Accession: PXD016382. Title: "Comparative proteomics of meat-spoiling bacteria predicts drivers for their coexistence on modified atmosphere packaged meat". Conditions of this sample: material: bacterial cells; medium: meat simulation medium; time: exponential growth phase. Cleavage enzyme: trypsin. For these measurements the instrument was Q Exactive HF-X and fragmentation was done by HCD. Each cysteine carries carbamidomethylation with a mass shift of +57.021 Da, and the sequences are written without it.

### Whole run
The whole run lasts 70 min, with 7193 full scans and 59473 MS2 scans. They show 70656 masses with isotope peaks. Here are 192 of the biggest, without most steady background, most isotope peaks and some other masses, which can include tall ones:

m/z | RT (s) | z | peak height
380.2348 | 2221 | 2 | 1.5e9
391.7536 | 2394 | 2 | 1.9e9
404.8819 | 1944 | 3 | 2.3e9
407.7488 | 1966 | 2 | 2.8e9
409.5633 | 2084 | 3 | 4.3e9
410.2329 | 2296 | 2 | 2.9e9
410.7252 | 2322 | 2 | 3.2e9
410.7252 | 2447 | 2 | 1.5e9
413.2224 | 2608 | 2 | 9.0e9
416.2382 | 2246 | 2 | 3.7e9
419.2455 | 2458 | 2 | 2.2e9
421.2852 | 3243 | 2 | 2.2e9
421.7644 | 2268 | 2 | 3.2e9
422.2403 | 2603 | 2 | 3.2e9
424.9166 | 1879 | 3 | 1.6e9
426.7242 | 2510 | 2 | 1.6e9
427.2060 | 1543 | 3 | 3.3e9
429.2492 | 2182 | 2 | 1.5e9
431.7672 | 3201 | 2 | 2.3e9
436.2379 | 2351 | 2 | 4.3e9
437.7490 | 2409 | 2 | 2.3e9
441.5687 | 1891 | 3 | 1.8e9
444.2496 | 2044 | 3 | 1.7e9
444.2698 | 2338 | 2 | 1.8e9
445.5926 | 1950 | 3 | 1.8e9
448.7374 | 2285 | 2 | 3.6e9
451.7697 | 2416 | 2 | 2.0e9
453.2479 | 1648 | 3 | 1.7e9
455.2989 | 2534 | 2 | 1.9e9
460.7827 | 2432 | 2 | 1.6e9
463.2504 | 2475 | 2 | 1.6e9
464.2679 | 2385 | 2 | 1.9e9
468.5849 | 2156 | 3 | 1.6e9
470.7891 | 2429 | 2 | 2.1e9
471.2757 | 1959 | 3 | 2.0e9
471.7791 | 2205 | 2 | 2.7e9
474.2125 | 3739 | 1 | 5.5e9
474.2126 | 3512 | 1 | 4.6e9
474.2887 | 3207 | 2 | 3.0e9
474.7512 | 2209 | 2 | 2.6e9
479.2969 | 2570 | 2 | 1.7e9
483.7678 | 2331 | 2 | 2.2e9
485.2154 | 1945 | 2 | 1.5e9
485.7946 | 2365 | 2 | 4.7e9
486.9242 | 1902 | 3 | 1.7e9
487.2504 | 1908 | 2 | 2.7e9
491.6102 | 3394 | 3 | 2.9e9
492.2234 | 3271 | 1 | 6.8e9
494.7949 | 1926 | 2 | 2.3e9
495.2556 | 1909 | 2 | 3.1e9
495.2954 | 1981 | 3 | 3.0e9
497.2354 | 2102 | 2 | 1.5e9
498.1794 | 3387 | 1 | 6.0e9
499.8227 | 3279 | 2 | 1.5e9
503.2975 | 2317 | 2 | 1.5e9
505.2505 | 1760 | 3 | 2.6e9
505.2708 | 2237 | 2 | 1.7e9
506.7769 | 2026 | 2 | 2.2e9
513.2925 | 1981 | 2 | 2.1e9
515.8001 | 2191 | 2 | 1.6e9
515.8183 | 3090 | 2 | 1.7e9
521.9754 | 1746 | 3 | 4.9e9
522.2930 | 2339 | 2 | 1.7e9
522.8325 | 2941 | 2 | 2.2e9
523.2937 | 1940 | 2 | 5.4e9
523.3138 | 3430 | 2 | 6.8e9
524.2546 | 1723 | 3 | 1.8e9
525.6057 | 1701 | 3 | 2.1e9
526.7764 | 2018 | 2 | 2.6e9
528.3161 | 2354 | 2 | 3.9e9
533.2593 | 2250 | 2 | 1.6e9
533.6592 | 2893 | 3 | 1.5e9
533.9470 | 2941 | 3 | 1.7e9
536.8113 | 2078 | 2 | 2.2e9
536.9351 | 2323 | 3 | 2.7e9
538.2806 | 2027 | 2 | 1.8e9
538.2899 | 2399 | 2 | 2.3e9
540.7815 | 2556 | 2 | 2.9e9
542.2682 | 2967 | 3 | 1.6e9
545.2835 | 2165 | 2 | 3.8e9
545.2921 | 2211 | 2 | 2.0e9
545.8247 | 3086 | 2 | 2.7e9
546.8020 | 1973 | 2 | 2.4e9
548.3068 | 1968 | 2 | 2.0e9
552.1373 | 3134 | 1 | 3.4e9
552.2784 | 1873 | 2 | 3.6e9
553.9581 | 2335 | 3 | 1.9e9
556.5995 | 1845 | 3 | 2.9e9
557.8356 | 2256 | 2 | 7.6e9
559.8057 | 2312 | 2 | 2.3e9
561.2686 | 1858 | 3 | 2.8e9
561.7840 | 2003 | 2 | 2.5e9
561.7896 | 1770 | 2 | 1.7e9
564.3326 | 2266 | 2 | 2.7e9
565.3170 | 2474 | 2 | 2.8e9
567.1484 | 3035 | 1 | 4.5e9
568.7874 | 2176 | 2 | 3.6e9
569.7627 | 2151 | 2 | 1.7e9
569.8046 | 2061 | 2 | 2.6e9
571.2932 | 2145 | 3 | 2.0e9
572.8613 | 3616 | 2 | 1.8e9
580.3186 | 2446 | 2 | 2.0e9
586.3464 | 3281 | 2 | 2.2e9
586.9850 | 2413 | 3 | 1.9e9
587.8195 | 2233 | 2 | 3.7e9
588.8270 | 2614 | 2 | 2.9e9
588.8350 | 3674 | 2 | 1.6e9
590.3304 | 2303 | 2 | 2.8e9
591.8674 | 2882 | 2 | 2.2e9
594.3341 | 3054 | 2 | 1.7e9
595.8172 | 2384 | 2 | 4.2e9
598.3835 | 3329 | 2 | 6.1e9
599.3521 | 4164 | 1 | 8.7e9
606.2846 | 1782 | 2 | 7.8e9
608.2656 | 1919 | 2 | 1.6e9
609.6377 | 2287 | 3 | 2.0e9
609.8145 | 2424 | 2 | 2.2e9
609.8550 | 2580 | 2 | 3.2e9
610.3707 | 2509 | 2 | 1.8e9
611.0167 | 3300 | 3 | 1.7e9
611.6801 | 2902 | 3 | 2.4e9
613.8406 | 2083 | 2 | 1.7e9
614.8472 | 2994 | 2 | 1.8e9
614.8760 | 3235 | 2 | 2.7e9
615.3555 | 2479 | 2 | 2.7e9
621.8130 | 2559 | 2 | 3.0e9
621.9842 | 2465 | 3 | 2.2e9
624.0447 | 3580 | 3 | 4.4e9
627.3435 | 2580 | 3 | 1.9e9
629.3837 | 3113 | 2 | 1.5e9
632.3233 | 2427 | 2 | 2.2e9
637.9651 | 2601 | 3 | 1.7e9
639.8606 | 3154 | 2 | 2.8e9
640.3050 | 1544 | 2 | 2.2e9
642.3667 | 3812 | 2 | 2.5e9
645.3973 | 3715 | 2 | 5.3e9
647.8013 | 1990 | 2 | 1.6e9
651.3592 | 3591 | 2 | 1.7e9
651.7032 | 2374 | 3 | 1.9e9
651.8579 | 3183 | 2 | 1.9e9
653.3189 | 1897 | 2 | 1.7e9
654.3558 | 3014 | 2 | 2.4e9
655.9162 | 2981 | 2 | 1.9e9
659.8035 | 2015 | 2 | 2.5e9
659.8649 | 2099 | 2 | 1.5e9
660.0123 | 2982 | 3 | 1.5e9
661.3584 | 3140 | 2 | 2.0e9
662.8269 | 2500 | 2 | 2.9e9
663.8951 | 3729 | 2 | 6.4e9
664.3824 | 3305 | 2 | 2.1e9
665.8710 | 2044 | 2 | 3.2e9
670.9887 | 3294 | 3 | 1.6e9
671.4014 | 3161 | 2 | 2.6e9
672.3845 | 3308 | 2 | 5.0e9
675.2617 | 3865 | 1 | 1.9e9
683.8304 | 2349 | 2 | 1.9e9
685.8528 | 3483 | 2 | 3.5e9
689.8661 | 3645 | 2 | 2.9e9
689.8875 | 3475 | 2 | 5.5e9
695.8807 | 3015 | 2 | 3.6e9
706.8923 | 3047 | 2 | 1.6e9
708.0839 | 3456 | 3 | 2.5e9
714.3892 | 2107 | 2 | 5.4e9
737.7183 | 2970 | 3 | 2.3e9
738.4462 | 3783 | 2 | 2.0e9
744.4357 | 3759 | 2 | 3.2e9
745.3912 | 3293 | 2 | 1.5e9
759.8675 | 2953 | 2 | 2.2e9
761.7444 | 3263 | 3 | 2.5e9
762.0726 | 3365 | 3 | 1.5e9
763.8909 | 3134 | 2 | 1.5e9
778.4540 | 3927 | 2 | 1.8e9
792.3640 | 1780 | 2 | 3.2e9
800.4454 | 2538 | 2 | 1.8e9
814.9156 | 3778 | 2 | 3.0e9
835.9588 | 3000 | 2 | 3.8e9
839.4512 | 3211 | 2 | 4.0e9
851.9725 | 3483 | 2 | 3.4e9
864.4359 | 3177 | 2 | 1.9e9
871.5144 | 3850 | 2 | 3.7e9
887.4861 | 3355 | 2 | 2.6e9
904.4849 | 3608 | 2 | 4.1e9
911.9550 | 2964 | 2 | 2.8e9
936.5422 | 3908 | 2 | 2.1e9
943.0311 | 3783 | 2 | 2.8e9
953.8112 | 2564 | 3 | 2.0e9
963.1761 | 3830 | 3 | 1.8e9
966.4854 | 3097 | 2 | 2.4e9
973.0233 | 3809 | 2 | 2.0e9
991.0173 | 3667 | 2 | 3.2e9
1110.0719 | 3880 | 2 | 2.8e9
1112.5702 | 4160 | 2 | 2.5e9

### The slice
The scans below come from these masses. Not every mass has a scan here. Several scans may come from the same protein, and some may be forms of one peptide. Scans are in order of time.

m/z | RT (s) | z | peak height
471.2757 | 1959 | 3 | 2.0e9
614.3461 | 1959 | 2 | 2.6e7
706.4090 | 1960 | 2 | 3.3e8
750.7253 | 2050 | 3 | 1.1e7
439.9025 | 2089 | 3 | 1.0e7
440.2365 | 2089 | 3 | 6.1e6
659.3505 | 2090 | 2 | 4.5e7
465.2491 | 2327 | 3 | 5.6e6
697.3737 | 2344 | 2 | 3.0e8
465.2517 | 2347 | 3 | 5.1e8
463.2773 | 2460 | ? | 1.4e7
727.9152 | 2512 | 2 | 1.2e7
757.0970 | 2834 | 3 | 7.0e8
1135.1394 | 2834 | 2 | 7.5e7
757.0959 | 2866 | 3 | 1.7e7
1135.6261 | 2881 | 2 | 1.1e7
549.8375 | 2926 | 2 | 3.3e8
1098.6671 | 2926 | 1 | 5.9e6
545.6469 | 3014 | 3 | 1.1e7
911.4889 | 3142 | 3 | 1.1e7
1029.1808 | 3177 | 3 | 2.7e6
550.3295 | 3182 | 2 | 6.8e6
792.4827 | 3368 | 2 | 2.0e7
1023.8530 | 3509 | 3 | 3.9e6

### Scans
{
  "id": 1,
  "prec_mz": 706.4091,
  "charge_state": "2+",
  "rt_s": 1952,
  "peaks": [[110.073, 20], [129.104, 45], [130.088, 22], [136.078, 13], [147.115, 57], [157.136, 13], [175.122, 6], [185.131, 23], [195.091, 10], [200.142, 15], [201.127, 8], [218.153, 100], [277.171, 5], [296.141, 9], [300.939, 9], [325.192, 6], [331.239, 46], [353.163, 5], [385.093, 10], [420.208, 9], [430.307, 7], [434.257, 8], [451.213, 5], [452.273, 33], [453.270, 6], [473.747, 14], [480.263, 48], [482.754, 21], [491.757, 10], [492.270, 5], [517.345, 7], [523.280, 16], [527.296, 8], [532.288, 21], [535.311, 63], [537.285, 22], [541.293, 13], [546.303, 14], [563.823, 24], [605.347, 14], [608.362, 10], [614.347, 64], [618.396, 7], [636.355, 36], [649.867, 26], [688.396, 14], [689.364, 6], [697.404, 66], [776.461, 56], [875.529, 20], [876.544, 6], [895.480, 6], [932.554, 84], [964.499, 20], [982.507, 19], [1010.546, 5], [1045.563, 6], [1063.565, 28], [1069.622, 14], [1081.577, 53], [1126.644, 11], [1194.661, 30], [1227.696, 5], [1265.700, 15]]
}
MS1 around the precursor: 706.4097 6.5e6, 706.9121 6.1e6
Ranked matches:
#1 LATGHGVGTTSVIAK (very strong)
What each peak is: 110.073 = imm. H; 129.104 = y1-H2O; 130.088 = y1-NH3; 147.115 = y1; 157.136 = a2; 185.131 = b2; 195.091 = internal GH; 200.142 = y2-H2O; 201.127 = y2-NH3; 218.153 = y2; 296.141 = internal TGH; 325.192 = b4-H2O; 331.239 = y3; 353.163 = internal TGHG; 430.307 = y4; 480.263 = b5; 482.754 = b11-H2O++; 491.757 = b11++; 517.345 = y5; 532.288 = b12-H2O++; 535.311 = y11++; 537.285 = b6; 541.293 = b12++; 563.823 = y12++; 608.362 = a7; 614.347 = y13++; 618.396 = y6; 636.355 = b7; 649.867 = y14++; 697.404 = p-H2O++; 776.461 = y8; 875.529 = y9; 895.480 = b10; 932.554 = y10; 964.499 = b11-H2O; 982.507 = b11; 1063.565 = b12-H2O; 1069.622 = y11; 1081.577 = b12; 1126.644 = y12; 1194.661 = b13; 1227.696 = y13; 1265.700 = b14

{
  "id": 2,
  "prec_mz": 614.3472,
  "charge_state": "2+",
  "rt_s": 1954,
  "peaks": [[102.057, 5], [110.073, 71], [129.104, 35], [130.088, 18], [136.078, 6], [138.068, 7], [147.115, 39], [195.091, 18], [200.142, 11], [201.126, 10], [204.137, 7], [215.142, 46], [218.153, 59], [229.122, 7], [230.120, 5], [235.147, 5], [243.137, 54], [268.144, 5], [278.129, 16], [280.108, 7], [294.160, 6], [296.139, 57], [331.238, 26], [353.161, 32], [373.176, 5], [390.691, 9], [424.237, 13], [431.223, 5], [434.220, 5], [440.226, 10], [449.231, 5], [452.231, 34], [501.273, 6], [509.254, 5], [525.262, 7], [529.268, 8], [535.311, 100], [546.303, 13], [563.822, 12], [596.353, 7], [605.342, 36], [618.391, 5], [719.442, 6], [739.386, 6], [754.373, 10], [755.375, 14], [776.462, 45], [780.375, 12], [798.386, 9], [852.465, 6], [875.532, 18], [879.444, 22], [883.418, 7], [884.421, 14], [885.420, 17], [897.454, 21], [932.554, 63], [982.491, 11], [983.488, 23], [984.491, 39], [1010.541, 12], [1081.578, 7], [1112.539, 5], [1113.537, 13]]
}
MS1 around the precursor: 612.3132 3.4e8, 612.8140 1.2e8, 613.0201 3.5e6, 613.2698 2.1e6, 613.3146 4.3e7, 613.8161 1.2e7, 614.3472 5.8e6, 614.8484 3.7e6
Against scan 1, this peptide measures about 184.12 Da lighter. The two peak together, so the shorter may have broken off the longer in the ion source. Shared peaks include scan 1's y2, y3, y6, y8, y9, y10, y11++ and y12++. Moved by the same mass: scan 1's b5 to 296.139 (b3 here), b6 to 353.161 (b4 here), b7 to 452.231 (b5 here), b11 to 798.386 (b9 here), b12 to 897.454 (b10 here).
Ranked matches:
#1 TGHGVGTTSVIAK (very strong)
What each peak is: 110.073 = imm. H; 129.104 = y1-H2O; 130.088 = y1-NH3; 147.115 = y1; 195.091 = internal GH; 200.142 = y2-H2O; 201.126 = y2-NH3; 218.153 = y2; 268.144 = a3; 278.129 = b3-H2O; 294.160 = internal HGV; 296.139 = b3; 331.238 = y3; 353.161 = b4; 390.691 = b9-H2O++; 424.237 = a5; 434.220 = b5-H2O; 440.226 = b10-H2O++; 449.231 = b10++; 452.231 = b5; 509.254 = b6; 535.311 = y11++; 563.822 = y12++; 605.342 = p-H2O++; 618.391 = y6; 719.442 = y7; 776.462 = y8; 780.375 = b9-H2O; 798.386 = b9; 875.532 = y9; 879.444 = b10-H2O; 897.454 = b10; 932.554 = y10; 1010.541 = b11; 1081.578 = b12

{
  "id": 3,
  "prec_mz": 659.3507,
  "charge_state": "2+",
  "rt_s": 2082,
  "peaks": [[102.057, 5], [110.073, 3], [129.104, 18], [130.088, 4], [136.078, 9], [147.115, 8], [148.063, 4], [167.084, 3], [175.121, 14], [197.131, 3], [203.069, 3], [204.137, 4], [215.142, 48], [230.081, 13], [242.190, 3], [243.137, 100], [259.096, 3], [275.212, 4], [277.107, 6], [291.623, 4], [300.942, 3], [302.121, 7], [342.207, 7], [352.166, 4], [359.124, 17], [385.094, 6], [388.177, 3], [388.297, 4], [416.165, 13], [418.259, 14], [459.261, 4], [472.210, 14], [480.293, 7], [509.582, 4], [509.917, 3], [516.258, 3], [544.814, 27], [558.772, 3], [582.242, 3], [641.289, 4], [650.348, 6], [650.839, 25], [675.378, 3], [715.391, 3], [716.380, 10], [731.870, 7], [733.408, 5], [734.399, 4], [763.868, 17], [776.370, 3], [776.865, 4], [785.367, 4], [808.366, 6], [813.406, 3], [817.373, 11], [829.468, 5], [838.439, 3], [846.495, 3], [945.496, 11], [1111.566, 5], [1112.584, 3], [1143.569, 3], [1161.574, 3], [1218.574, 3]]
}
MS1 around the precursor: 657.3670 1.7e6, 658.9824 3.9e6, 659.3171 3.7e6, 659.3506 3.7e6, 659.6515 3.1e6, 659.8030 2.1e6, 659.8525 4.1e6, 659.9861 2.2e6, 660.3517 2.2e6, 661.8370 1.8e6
Ranked matches:
#1 NDELITVDSRR (very strong)
What each peak is: 102.057 = imm. E; 175.121 = y1; 230.081 = b2; 359.124 = b3; 418.259 = y3; 472.210 = b4; 480.293 = y8++; 516.258 = y4-NH3; 544.814 = y9++; 650.348 = p-H2O++; 650.839 = p-NH3++; 715.391 = y6-H2O; 716.380 = y6-NH3; 733.408 = y6; 829.468 = y7-NH3; 846.495 = y7; 1143.569 = b10

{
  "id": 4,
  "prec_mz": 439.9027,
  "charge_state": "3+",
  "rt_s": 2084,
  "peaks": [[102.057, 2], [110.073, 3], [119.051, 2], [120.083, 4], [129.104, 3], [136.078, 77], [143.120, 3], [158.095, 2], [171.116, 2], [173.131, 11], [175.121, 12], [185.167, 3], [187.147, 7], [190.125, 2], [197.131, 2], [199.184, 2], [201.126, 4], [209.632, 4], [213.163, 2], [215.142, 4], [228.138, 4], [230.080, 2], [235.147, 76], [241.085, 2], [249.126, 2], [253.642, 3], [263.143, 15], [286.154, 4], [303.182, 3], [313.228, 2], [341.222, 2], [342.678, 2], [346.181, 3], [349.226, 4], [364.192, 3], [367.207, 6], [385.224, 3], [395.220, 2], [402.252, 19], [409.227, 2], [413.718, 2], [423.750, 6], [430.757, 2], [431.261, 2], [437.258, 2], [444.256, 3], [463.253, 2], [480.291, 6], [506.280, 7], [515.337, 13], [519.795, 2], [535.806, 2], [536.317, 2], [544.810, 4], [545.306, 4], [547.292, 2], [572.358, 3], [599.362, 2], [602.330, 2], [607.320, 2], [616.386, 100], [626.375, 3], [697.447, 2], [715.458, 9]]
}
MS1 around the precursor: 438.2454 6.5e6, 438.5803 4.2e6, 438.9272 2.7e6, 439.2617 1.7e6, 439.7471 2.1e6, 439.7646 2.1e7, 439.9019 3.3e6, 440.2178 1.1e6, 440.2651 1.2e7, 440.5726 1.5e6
Same neutral mass as scan 3, at another charge and at about the same time. The peaks in common include scan 3's b2, y1, y8++ and y9++.
Ranked matches:
#1 NDELITVDSRR (strong)
What each peak is: 102.057 = imm. E; 158.095 = y1-NH3; 175.121 = y1; 209.632 = y3++; 230.080 = b2; 367.207 = y6++; 423.750 = y7++; 480.291 = y8++; 535.806 = y9-H2O++; 544.810 = y9++; 602.330 = y10++
Probably co-isolated: YVTIVQR, charge 2, m/z 439.76; its peaks: 263.143 = b2; 303.182 = y2; 364.192 = b3; 402.252 = y3; 515.337 = y4; 616.386 = y5; 715.458 = y6

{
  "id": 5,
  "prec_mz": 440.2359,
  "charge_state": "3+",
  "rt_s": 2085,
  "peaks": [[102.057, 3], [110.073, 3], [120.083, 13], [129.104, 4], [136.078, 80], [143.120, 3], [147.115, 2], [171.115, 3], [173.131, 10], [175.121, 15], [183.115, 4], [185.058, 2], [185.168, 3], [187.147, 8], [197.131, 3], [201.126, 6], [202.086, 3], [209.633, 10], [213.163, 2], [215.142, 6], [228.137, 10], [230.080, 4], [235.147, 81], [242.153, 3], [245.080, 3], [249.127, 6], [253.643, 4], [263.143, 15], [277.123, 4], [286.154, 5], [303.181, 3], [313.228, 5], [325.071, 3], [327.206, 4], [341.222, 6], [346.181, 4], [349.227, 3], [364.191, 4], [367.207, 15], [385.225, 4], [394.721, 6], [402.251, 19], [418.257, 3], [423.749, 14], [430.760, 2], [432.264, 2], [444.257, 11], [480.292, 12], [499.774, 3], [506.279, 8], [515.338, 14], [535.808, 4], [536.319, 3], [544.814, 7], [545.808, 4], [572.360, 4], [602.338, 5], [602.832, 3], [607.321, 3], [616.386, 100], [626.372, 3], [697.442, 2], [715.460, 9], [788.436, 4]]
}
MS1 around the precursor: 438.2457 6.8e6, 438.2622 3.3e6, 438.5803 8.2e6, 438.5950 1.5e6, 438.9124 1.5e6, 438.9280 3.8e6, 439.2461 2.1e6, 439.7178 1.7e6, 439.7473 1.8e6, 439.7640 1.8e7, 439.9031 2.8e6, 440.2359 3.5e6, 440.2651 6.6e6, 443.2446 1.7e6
Ranked matches:
#1 NDELITVDSRR at M+1 (moderate)
What each peak is: 102.057 = imm. E; 175.121 = y1; 202.086 = a2; 209.633 = y3++; 230.080 = b2; 367.207 = y6++; 418.257 = y3; 423.749 = y7++; 480.292 = y8++; 535.808 = y9-H2O++; 544.814 = y9++

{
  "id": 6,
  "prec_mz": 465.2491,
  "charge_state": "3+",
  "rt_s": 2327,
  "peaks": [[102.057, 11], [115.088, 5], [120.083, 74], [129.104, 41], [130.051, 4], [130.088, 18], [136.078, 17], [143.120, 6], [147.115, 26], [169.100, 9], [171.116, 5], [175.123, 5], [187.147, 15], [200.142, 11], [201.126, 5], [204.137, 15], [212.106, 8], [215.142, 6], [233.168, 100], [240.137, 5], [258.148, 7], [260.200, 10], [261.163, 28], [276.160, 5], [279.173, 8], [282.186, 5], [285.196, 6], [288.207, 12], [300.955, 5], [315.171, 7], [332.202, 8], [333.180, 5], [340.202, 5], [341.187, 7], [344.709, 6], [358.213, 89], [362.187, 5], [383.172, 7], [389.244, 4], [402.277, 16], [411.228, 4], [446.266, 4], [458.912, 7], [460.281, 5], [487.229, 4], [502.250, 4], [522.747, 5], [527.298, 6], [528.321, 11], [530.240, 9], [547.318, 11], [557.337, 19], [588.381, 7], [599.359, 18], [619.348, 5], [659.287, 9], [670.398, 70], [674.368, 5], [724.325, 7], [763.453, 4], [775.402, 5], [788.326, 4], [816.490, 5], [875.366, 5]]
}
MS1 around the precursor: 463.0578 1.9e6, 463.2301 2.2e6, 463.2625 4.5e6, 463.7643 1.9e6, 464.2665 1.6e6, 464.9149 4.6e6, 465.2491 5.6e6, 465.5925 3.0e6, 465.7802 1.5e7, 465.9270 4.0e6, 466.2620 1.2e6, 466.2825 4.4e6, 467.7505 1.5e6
Ranked matches:
#1 TTDKDYLPAIEK (strong)
What each peak is: 102.057 = imm. E; 129.104 = y1-H2O; 130.088 = y1-NH3; 136.078 = imm. Y; 147.115 = y1; 258.148 = y2-H2O; 276.160 = y2; 279.173 = y5++; 389.244 = y3; 460.281 = y4; 557.337 = y5; 724.325 = b6
Probably co-isolated: FIAAGIPNK, charge 2, m/z 465.78; its peaks: 261.163 = b2; 332.202 = b3; 358.213 = y3; 528.321 = y5; 599.359 = y6; 670.398 = b7

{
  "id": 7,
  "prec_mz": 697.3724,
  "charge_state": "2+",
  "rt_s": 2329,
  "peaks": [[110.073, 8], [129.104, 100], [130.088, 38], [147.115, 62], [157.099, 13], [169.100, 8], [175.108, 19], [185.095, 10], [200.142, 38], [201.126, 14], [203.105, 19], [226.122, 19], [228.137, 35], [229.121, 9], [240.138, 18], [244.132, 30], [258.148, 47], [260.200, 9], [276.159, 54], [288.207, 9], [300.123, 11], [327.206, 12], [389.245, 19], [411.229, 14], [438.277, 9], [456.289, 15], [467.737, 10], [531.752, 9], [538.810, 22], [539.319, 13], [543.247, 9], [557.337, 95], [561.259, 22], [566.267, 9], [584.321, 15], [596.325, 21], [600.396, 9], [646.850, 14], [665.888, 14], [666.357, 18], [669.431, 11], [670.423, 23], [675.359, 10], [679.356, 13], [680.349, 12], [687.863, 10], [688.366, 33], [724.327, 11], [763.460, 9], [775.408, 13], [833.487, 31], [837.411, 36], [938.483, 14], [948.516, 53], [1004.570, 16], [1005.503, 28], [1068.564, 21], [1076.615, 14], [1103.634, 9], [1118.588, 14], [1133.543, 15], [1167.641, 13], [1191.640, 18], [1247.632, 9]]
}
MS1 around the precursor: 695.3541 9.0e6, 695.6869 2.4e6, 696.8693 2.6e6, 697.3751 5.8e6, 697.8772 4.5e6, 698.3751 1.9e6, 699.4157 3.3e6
Same neutral mass as scan 6, at another charge and at about the same time. The peaks in common include scan 6's b6, y1, y2, y3 and y5.
Ranked matches:
#1 TTDKDYLPAIEK (very strong)
What each peak is: 129.104 = y1-H2O; 130.088 = y1-NH3; 147.115 = y1; 169.100 = internal PA; 175.108 = a2; 185.095 = b2-H2O; 203.105 = b2; 244.132 = internal DK; 258.148 = y2-H2O; 276.159 = y2; 300.123 = b3-H2O; 389.245 = y3; 411.229 = internal PAIE; 467.737 = b8++; 538.810 = y9++; 543.247 = b5-H2O; 557.337 = y5; 561.259 = b5; 596.325 = y10++; 646.850 = y11++; 670.423 = y6; 688.366 = p-H2O++; 724.327 = b6; 833.487 = y7; 837.411 = b7; 948.516 = y8; 1005.503 = b9; 1076.615 = y9; 1118.588 = b10; 1191.640 = y10; 1247.632 = b11

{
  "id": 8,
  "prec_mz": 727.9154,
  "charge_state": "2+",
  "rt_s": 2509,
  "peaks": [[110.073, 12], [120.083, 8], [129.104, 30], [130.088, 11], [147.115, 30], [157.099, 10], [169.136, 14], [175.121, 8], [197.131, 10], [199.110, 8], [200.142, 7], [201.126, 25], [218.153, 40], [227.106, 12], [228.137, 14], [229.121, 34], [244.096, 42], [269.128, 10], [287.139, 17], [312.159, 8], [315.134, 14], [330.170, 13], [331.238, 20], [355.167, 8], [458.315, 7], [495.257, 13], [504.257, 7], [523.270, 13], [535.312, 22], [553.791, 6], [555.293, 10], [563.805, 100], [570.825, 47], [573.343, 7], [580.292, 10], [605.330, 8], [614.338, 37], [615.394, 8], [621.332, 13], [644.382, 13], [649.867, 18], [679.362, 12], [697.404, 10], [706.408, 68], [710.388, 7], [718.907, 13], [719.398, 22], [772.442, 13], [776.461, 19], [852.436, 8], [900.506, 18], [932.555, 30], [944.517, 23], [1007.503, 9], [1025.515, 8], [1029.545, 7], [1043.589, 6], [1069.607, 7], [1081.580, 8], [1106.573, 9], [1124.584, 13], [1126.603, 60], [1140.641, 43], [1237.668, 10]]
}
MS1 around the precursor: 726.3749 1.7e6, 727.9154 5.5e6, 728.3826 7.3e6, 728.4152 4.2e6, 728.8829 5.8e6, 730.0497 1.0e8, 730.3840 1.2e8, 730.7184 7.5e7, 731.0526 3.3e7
Compared with scan 1, the neutral mass is about 43.01 Da heavier. Recurring here: scan 1's y1, y2, y3, y8, y10, y11, y11++ and y14++. Moved by the same mass: scan 1's b2 to 228.137, b5 to 523.270, b6 to 580.292, b7 to 679.362, b11 to 1025.515.
Ranked matches:
#1 [Carbamyl]-LATGHGVGTTSVIAK (strong)
What each peak is: 110.073 = imm. H; 129.104 = a1; 130.088 = y1-NH3; 147.115 = y1; 157.099 = b1; 200.142 = a2; 201.126 = y2-NH3; 218.153 = y2; 228.137 = b2; 331.238 = y3; 504.257 = b11-H2O++; 523.270 = b5; 535.312 = y11++; 553.791 = b12-H2O++; 580.292 = b6; 649.867 = y14++; 679.362 = b7; 718.907 = p-H2O++; 719.398 = p-NH3++; 776.461 = y8; 932.555 = y10; 1007.503 = b11-H2O; 1025.515 = b11; 1069.607 = y11; 1106.573 = b12-H2O; 1124.584 = b12; 1237.668 = b13

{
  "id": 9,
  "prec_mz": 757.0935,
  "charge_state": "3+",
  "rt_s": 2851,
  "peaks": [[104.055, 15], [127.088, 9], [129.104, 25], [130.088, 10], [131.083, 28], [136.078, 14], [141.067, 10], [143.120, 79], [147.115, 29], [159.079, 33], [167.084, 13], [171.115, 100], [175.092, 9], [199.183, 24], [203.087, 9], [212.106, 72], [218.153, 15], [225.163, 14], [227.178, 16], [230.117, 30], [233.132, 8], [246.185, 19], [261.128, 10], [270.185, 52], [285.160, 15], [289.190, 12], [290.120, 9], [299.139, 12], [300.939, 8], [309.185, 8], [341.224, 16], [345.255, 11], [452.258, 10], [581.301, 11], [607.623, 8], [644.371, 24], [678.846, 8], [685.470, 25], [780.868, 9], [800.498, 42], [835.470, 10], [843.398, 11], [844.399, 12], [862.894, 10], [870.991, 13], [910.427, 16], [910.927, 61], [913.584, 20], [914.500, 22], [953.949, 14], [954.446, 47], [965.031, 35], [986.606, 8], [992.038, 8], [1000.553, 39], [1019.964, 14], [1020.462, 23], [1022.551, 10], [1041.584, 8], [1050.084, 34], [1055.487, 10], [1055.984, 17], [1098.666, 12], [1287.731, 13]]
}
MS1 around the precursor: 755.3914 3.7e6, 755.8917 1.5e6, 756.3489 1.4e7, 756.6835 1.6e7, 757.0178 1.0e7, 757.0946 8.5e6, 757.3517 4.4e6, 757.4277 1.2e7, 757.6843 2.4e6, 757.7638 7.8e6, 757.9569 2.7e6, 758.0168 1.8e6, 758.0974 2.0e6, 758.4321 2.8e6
Ranked matches:
#1 AVVATSAEEANKNAIDGGILVVK (very strong)
What each peak is: 129.104 = y1-H2O; 130.088 = y1-NH3; 131.083 = internal SA-CO; 141.067 = internal SA-H2O; 143.120 = a2; 147.115 = y1; 159.079 = internal SA; 171.115 = b2; 199.183 = internal IL-CO; 227.178 = internal IL; 246.185 = y2; 270.185 = b3; 341.224 = b4; 345.255 = y3; 678.846 = b14++; 685.470 = y7; 800.498 = y8; 835.470 = y16++; 870.991 = y17++; 913.584 = y9; 914.500 = y18++; 965.031 = y19++; 992.038 = y20-NH3++; 1000.553 = y20++; 1050.084 = y21++; 1098.666 = y11

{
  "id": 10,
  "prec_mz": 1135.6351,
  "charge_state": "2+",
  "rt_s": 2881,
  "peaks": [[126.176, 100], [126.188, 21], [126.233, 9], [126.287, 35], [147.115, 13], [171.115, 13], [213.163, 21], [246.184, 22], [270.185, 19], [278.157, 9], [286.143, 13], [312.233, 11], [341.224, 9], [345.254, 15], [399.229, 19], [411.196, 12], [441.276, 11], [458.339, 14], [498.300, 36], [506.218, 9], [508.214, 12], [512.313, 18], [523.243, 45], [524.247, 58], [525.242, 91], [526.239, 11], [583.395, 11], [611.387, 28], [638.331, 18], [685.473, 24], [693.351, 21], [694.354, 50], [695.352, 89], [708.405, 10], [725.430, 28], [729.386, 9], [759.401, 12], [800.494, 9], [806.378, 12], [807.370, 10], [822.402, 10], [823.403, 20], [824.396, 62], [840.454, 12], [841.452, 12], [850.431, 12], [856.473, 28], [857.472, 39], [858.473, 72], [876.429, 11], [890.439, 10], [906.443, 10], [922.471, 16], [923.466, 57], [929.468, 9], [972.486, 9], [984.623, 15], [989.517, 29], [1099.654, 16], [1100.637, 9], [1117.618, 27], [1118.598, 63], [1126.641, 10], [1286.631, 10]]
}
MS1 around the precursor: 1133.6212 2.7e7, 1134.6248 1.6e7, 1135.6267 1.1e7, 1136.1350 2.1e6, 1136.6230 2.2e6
Relative to scan 9, the neutral mass is about 1.00 Da heavier. Shared peaks include that scan's b2, b3, b4, y1, y2, y3, y7 and y8. Shifted by that mass: scan 9's y11 to 1099.654.
Ranked matches:
#1 AVVATSAEEANKN[Deamidated]AIDGGILVVK (strong)
What each peak is: 147.115 = y1; 171.115 = b2; 246.184 = y2; 270.185 = b3; 341.224 = b4; 345.254 = y3; 458.339 = y4; 685.473 = y7; 729.386 = b8; 800.494 = y8; 850.431 = b18++; 929.468 = b10; 984.623 = y10; 1099.654 = y11; 1286.631 = b13

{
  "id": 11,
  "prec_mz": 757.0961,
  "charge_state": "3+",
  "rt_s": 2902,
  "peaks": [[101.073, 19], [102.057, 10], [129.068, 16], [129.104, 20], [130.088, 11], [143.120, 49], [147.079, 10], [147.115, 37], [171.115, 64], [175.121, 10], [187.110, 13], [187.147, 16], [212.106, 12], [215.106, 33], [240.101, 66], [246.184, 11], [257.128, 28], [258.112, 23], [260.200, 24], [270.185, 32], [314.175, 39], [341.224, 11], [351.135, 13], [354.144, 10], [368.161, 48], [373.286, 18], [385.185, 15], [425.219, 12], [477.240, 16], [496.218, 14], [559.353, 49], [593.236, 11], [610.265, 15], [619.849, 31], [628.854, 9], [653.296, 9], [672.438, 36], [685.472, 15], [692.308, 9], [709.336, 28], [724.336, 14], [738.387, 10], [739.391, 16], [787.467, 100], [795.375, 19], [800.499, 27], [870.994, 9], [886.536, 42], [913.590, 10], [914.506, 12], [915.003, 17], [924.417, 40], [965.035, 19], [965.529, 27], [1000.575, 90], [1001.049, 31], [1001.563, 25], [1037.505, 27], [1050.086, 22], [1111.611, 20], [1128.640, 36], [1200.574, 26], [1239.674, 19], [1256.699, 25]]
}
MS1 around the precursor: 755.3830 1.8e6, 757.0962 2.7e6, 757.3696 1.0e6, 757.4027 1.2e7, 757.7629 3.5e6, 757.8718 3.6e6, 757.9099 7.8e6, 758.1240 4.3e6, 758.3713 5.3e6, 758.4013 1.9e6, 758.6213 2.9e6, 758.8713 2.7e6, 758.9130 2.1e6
Same precursor as scan 9. Recurring here: scan 9's y2, y7, y8, y9, y17++, y18++, y19++ and y21++.
Ranked matches:
#1 AVVATSAEEANKNAIDGGILVVK (strong)
What each peak is: 102.057 = imm. E; 129.104 = y1-H2O; 130.088 = y1-NH3; 143.120 = a2; 147.115 = y1; 171.115 = b2; 246.184 = y2; 270.185 = b3; 341.224 = b4; 685.472 = y7; 800.499 = y8; 870.994 = y17++; 913.590 = y9; 914.506 = y18++; 915.003 = y18++ iso1; 965.035 = y19++; 965.529 = y19++ iso1; 1050.086 = y21++
Probably co-isolated: DVVYIEAADAYER, charge 2, m/z 757.37; its peaks: 175.121 = y1; 215.106 = b2; 314.175 = b3; 477.240 = b4; 653.296 = y5; 724.336 = y6; 795.375 = y7; 924.417 = y8; 1037.505 = y9; 1200.574 = y10

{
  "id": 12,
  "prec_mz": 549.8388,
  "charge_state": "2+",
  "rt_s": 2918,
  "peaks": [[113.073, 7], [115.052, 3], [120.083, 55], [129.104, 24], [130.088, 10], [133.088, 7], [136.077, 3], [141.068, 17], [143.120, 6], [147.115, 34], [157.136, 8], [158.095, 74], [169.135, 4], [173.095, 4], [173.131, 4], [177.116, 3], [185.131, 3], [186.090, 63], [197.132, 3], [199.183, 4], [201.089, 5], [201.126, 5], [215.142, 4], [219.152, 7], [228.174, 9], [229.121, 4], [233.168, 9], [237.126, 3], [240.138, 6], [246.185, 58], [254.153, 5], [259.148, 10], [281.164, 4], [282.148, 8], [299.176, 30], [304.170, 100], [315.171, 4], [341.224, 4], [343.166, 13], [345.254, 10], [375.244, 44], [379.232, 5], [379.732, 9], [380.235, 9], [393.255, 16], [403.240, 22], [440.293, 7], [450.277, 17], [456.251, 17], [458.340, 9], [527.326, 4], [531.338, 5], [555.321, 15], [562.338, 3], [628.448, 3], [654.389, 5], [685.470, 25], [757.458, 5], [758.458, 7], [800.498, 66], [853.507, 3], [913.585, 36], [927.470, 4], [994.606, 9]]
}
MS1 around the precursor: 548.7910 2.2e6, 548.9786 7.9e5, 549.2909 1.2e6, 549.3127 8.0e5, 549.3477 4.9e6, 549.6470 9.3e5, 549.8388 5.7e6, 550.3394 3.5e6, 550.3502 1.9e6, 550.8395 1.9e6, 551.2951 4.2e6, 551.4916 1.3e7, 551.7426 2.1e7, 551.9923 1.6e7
Relative to scan 9, the neutral mass is about 1170.60 Da lighter. Shared peaks include scan 9's y1, y2, y3, y7, y8 and y9.
Ranked matches:
#1 NAIDGGILVVK (very strong)
What each peak is: 115.052 = internal GG; 129.104 = y1-H2O; 130.088 = y1-NH3; 147.115 = y1; 157.136 = internal AI-CO; 158.095 = a2; 185.131 = internal AI; 186.090 = b2; 201.126 = internal ID-CO; 228.174 = y2-H2O; 229.121 = internal ID; 246.185 = y2; 281.164 = b3-H2O; 282.148 = b3-NH3; 299.176 = b3; 341.224 = internal GGIL; 343.166 = internal IDGG; 345.254 = y3; 458.340 = y4; 628.448 = y6; 685.470 = y7; 800.498 = y8; 913.585 = y9

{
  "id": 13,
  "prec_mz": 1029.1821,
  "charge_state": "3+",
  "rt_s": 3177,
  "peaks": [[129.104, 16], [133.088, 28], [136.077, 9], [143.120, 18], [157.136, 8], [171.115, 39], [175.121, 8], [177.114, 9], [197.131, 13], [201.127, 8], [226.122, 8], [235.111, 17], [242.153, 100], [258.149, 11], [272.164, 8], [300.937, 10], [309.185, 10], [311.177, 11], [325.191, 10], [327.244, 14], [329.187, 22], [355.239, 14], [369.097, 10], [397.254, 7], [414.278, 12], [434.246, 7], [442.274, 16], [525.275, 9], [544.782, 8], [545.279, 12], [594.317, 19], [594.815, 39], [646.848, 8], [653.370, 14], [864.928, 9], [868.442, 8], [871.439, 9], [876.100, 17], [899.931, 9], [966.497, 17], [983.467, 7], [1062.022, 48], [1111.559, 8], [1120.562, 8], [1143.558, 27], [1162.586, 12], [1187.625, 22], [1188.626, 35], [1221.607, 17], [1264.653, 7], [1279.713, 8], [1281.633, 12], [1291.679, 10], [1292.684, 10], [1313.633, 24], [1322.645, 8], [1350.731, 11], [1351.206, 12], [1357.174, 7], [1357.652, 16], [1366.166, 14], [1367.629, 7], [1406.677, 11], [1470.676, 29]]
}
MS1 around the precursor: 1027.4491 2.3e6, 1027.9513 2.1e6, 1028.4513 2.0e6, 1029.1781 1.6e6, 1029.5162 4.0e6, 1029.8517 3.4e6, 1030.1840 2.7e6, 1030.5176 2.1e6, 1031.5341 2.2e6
Ranked matches:
#1 GLALSW[Oxidation]GVYPQVAEKPSSTDDM[Oxidation]FNLATR (strong)
What each peak is: 136.077 = imm. Y; 143.120 = a2; 171.115 = b2; 175.121 = y1; 201.127 = internal LS; 226.122 = internal PQ; 242.153 = b3; 258.149 = internal EK; 272.164 = internal ALS; 311.177 = internal AEK-H2O; 325.191 = internal PQV; 327.244 = a4; 329.187 = internal AEK; 355.239 = b4; 414.278 = a5; 442.274 = b5; 525.275 = internal PQVAE; 653.370 = internal PQVAEK; 868.442 = y7; 899.931 = y16++; 983.467 = y8; 1062.022 = y19++; 1111.559 = y20-CH4SO++; 1143.558 = y20++; 1188.626 = b11; 1221.607 = y22++; 1313.633 = b24++; 1322.645 = y23++; 1357.652 = y24-NH3++; 1366.166 = y24++; 1406.677 = y13-CH4SO; 1470.676 = y13

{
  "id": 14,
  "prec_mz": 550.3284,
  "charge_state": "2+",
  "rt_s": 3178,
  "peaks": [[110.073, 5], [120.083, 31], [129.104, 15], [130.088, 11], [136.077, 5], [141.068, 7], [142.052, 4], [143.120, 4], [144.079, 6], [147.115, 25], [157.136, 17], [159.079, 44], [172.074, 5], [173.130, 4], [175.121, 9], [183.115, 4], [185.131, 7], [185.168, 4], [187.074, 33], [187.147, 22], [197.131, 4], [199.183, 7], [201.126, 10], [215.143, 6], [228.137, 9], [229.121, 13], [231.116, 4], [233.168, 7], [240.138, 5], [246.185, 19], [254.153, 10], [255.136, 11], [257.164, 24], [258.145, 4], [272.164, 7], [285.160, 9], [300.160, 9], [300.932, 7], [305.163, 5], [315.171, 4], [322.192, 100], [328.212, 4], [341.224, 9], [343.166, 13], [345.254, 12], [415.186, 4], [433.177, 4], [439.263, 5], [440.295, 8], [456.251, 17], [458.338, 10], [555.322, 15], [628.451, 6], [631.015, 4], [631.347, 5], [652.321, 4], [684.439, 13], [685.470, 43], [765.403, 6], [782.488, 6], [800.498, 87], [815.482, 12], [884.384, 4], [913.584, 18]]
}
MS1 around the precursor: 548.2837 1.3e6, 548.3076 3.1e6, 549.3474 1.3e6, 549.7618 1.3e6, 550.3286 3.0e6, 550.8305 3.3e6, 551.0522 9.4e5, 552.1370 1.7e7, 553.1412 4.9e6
Against scan 12, the neutral mass is about 0.98 Da heavier. Recurring here: that scan's y1, y2, y3, y4, y6, y7, y8 and y9. Shifted by that mass: that scan's b2 to 187.074, b3 to 300.160.
Ranked matches:
#1 N[Deamidated]AIDGGILVVK (very strong)
What each peak is: 129.104 = y1-H2O; 130.088 = y1-NH3; 147.115 = y1; 159.079 = a2; 187.074 = b2; 228.137 = internal GGI; 246.185 = y2; 272.164 = a3; 300.160 = b3; 341.224 = internal GGIL; 343.166 = internal IDGG; 345.254 = y3; 415.186 = b4; 458.338 = y4; 628.451 = y6; 685.470 = y7; 782.488 = y8-H2O; 800.498 = y8; 913.584 = y9

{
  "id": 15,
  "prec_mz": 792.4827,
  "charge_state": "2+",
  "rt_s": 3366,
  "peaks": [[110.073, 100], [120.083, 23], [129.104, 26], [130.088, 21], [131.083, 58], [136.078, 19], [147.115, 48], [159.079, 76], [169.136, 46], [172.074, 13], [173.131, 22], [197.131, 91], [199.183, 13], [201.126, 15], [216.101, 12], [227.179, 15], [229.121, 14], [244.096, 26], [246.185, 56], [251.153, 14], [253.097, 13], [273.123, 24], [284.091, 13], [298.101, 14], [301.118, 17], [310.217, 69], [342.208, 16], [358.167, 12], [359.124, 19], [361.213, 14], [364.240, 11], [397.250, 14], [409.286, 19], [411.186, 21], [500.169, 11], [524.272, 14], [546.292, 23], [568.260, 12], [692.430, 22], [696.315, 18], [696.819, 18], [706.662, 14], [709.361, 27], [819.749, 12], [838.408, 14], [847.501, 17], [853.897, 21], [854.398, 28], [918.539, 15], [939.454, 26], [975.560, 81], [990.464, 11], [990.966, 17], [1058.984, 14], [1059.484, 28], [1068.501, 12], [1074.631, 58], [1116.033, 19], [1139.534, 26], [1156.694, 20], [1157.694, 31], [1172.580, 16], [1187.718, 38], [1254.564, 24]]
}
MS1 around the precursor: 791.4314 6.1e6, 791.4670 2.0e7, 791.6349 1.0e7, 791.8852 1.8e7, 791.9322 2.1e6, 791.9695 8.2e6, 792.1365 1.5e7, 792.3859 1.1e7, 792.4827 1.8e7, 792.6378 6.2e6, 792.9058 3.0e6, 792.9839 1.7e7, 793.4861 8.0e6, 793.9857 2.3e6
Ranked matches:
#1 SIPVIVGATNATSLIK (strong)
What each peak is: 129.104 = y1-H2O; 130.088 = y1-NH3; 147.115 = y1; 173.131 = a2; 201.126 = b2; 397.250 = b4; 692.430 = y14++; 847.501 = y8; 918.539 = y9; 975.560 = y10; 1074.631 = y11; 1187.718 = y12

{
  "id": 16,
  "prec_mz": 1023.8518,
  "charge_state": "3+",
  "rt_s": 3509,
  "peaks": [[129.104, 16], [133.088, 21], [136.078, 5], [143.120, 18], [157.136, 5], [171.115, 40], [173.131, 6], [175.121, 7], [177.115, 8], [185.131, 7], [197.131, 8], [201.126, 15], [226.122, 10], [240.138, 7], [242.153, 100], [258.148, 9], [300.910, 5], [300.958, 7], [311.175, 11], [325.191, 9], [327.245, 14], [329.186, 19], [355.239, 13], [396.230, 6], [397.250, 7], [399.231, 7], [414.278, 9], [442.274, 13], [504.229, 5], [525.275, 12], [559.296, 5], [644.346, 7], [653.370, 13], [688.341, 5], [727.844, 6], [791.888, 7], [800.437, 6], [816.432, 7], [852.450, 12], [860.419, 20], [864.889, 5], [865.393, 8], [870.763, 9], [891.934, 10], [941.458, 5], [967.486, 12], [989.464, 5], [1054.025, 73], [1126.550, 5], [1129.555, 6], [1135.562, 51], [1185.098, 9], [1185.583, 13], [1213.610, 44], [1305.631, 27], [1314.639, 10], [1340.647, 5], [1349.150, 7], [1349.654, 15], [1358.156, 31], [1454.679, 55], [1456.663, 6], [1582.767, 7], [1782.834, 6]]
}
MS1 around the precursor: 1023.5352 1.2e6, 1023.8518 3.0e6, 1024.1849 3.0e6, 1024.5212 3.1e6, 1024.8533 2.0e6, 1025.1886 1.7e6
Relative to scan 13, the neutral mass is about 15.99 Da lighter. The peaks in common include scan 13's b2, b3, b4, b5 and y1. Shifted by that mass, divided by the ion's charge: that scan's b24++ to 1305.631, y7 to 852.450, y8 to 967.486, y13 to 1454.679, y16++ to 891.934.
Ranked matches:
#1 GLALSW[Oxidation]GVYPQVAEKPSSTDDMFNLATR (very strong)
What each peak is: 136.078 = imm. Y; 143.120 = a2; 157.136 = internal LA-CO; 171.115 = b2; 173.131 = internal LS-CO; 175.121 = y1; 185.131 = internal LA; 201.126 = internal LS; 226.122 = internal PQ; 240.138 = internal EK-H2O; 242.153 = b3; 258.148 = internal EK; 311.175 = internal AEK-H2O; 325.191 = internal PQV; 327.245 = a4; 329.186 = internal AEK; 355.239 = b4; 396.230 = internal PQVA; 414.278 = a5; 442.274 = b5; 525.275 = internal PQVAE; 644.346 = b6; 653.370 = internal PQVAEK; 727.844 = y13++; 791.888 = y14++; 800.437 = b8; 852.450 = y7; 891.934 = y16++; 941.458 = y17++; 967.486 = y8; 1054.025 = y19++; 1126.550 = y20-H2O++; 1135.562 = y20++; 1185.098 = y21++; 1213.610 = y22++; 1305.631 = b24++; 1314.639 = y23++; 1349.150 = y24-H2O++; 1349.654 = y24-NH3++; 1358.156 = y24++; 1454.679 = y13; 1582.767 = y14; 1782.834 = y16

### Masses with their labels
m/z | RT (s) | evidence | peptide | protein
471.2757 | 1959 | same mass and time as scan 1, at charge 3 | LATGHGVGTTSVIAK | pyk
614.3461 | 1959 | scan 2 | TGHGVGTTSVIAK | pyk
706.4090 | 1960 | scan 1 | LATGHGVGTTSVIAK | pyk
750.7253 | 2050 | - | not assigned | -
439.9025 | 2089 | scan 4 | NDELITVDSRR | pyk
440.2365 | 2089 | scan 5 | NDELITVDSRR at M+1 (uncertain) | pyk, if the peptide is right
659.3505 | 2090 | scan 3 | NDELITVDSRR | pyk
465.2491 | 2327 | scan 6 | TTDKDYLPAIEK | pyk
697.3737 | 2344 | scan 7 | TTDKDYLPAIEK | pyk
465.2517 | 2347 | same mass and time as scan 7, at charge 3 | TTDKDYLPAIEK | pyk
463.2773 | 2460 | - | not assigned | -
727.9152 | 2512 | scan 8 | [Carbamyl]-LATGHGVGTTSVIAK | pyk
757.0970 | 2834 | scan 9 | AVVATSAEEANKNAIDGGILVVK | pyk
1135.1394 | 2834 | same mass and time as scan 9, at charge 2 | AVVATSAEEANKNAIDGGILVVK | pyk
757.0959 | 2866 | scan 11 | AVVATSAEEANKNAIDGGILVVK | pyk
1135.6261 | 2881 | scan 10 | AVVATSAEEANKN[Deamidated]AIDGGILVVK | pyk
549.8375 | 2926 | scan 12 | NAIDGGILVVK | pyk
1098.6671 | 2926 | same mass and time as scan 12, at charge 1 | NAIDGGILVVK | pyk
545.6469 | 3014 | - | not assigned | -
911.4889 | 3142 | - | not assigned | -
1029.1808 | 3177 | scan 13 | GLALSW[Oxidation]GVYPQVAEKPSSTDDM[Oxidation]FNLATR | pyk
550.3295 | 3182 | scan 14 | N[Deamidated]AIDGGILVVK | pyk
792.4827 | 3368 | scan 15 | SIPVIVGATNATSLIK | pyk
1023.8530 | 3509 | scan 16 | GLALSW[Oxidation]GVYPQVAEKPSSTDDMFNLATR | pyk

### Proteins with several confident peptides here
- Scans 1, 2, 3, 4, 6, 7, 8, 9, 10, 11, 12, 13, 14, 15 and 16: 8 peptides of Pyruvate kinase (pyk, A0A2R8A0K1). These scans cover residues 409-436, 476-525 and 548-574 of its 585 residues. Scan 5 may belong here too.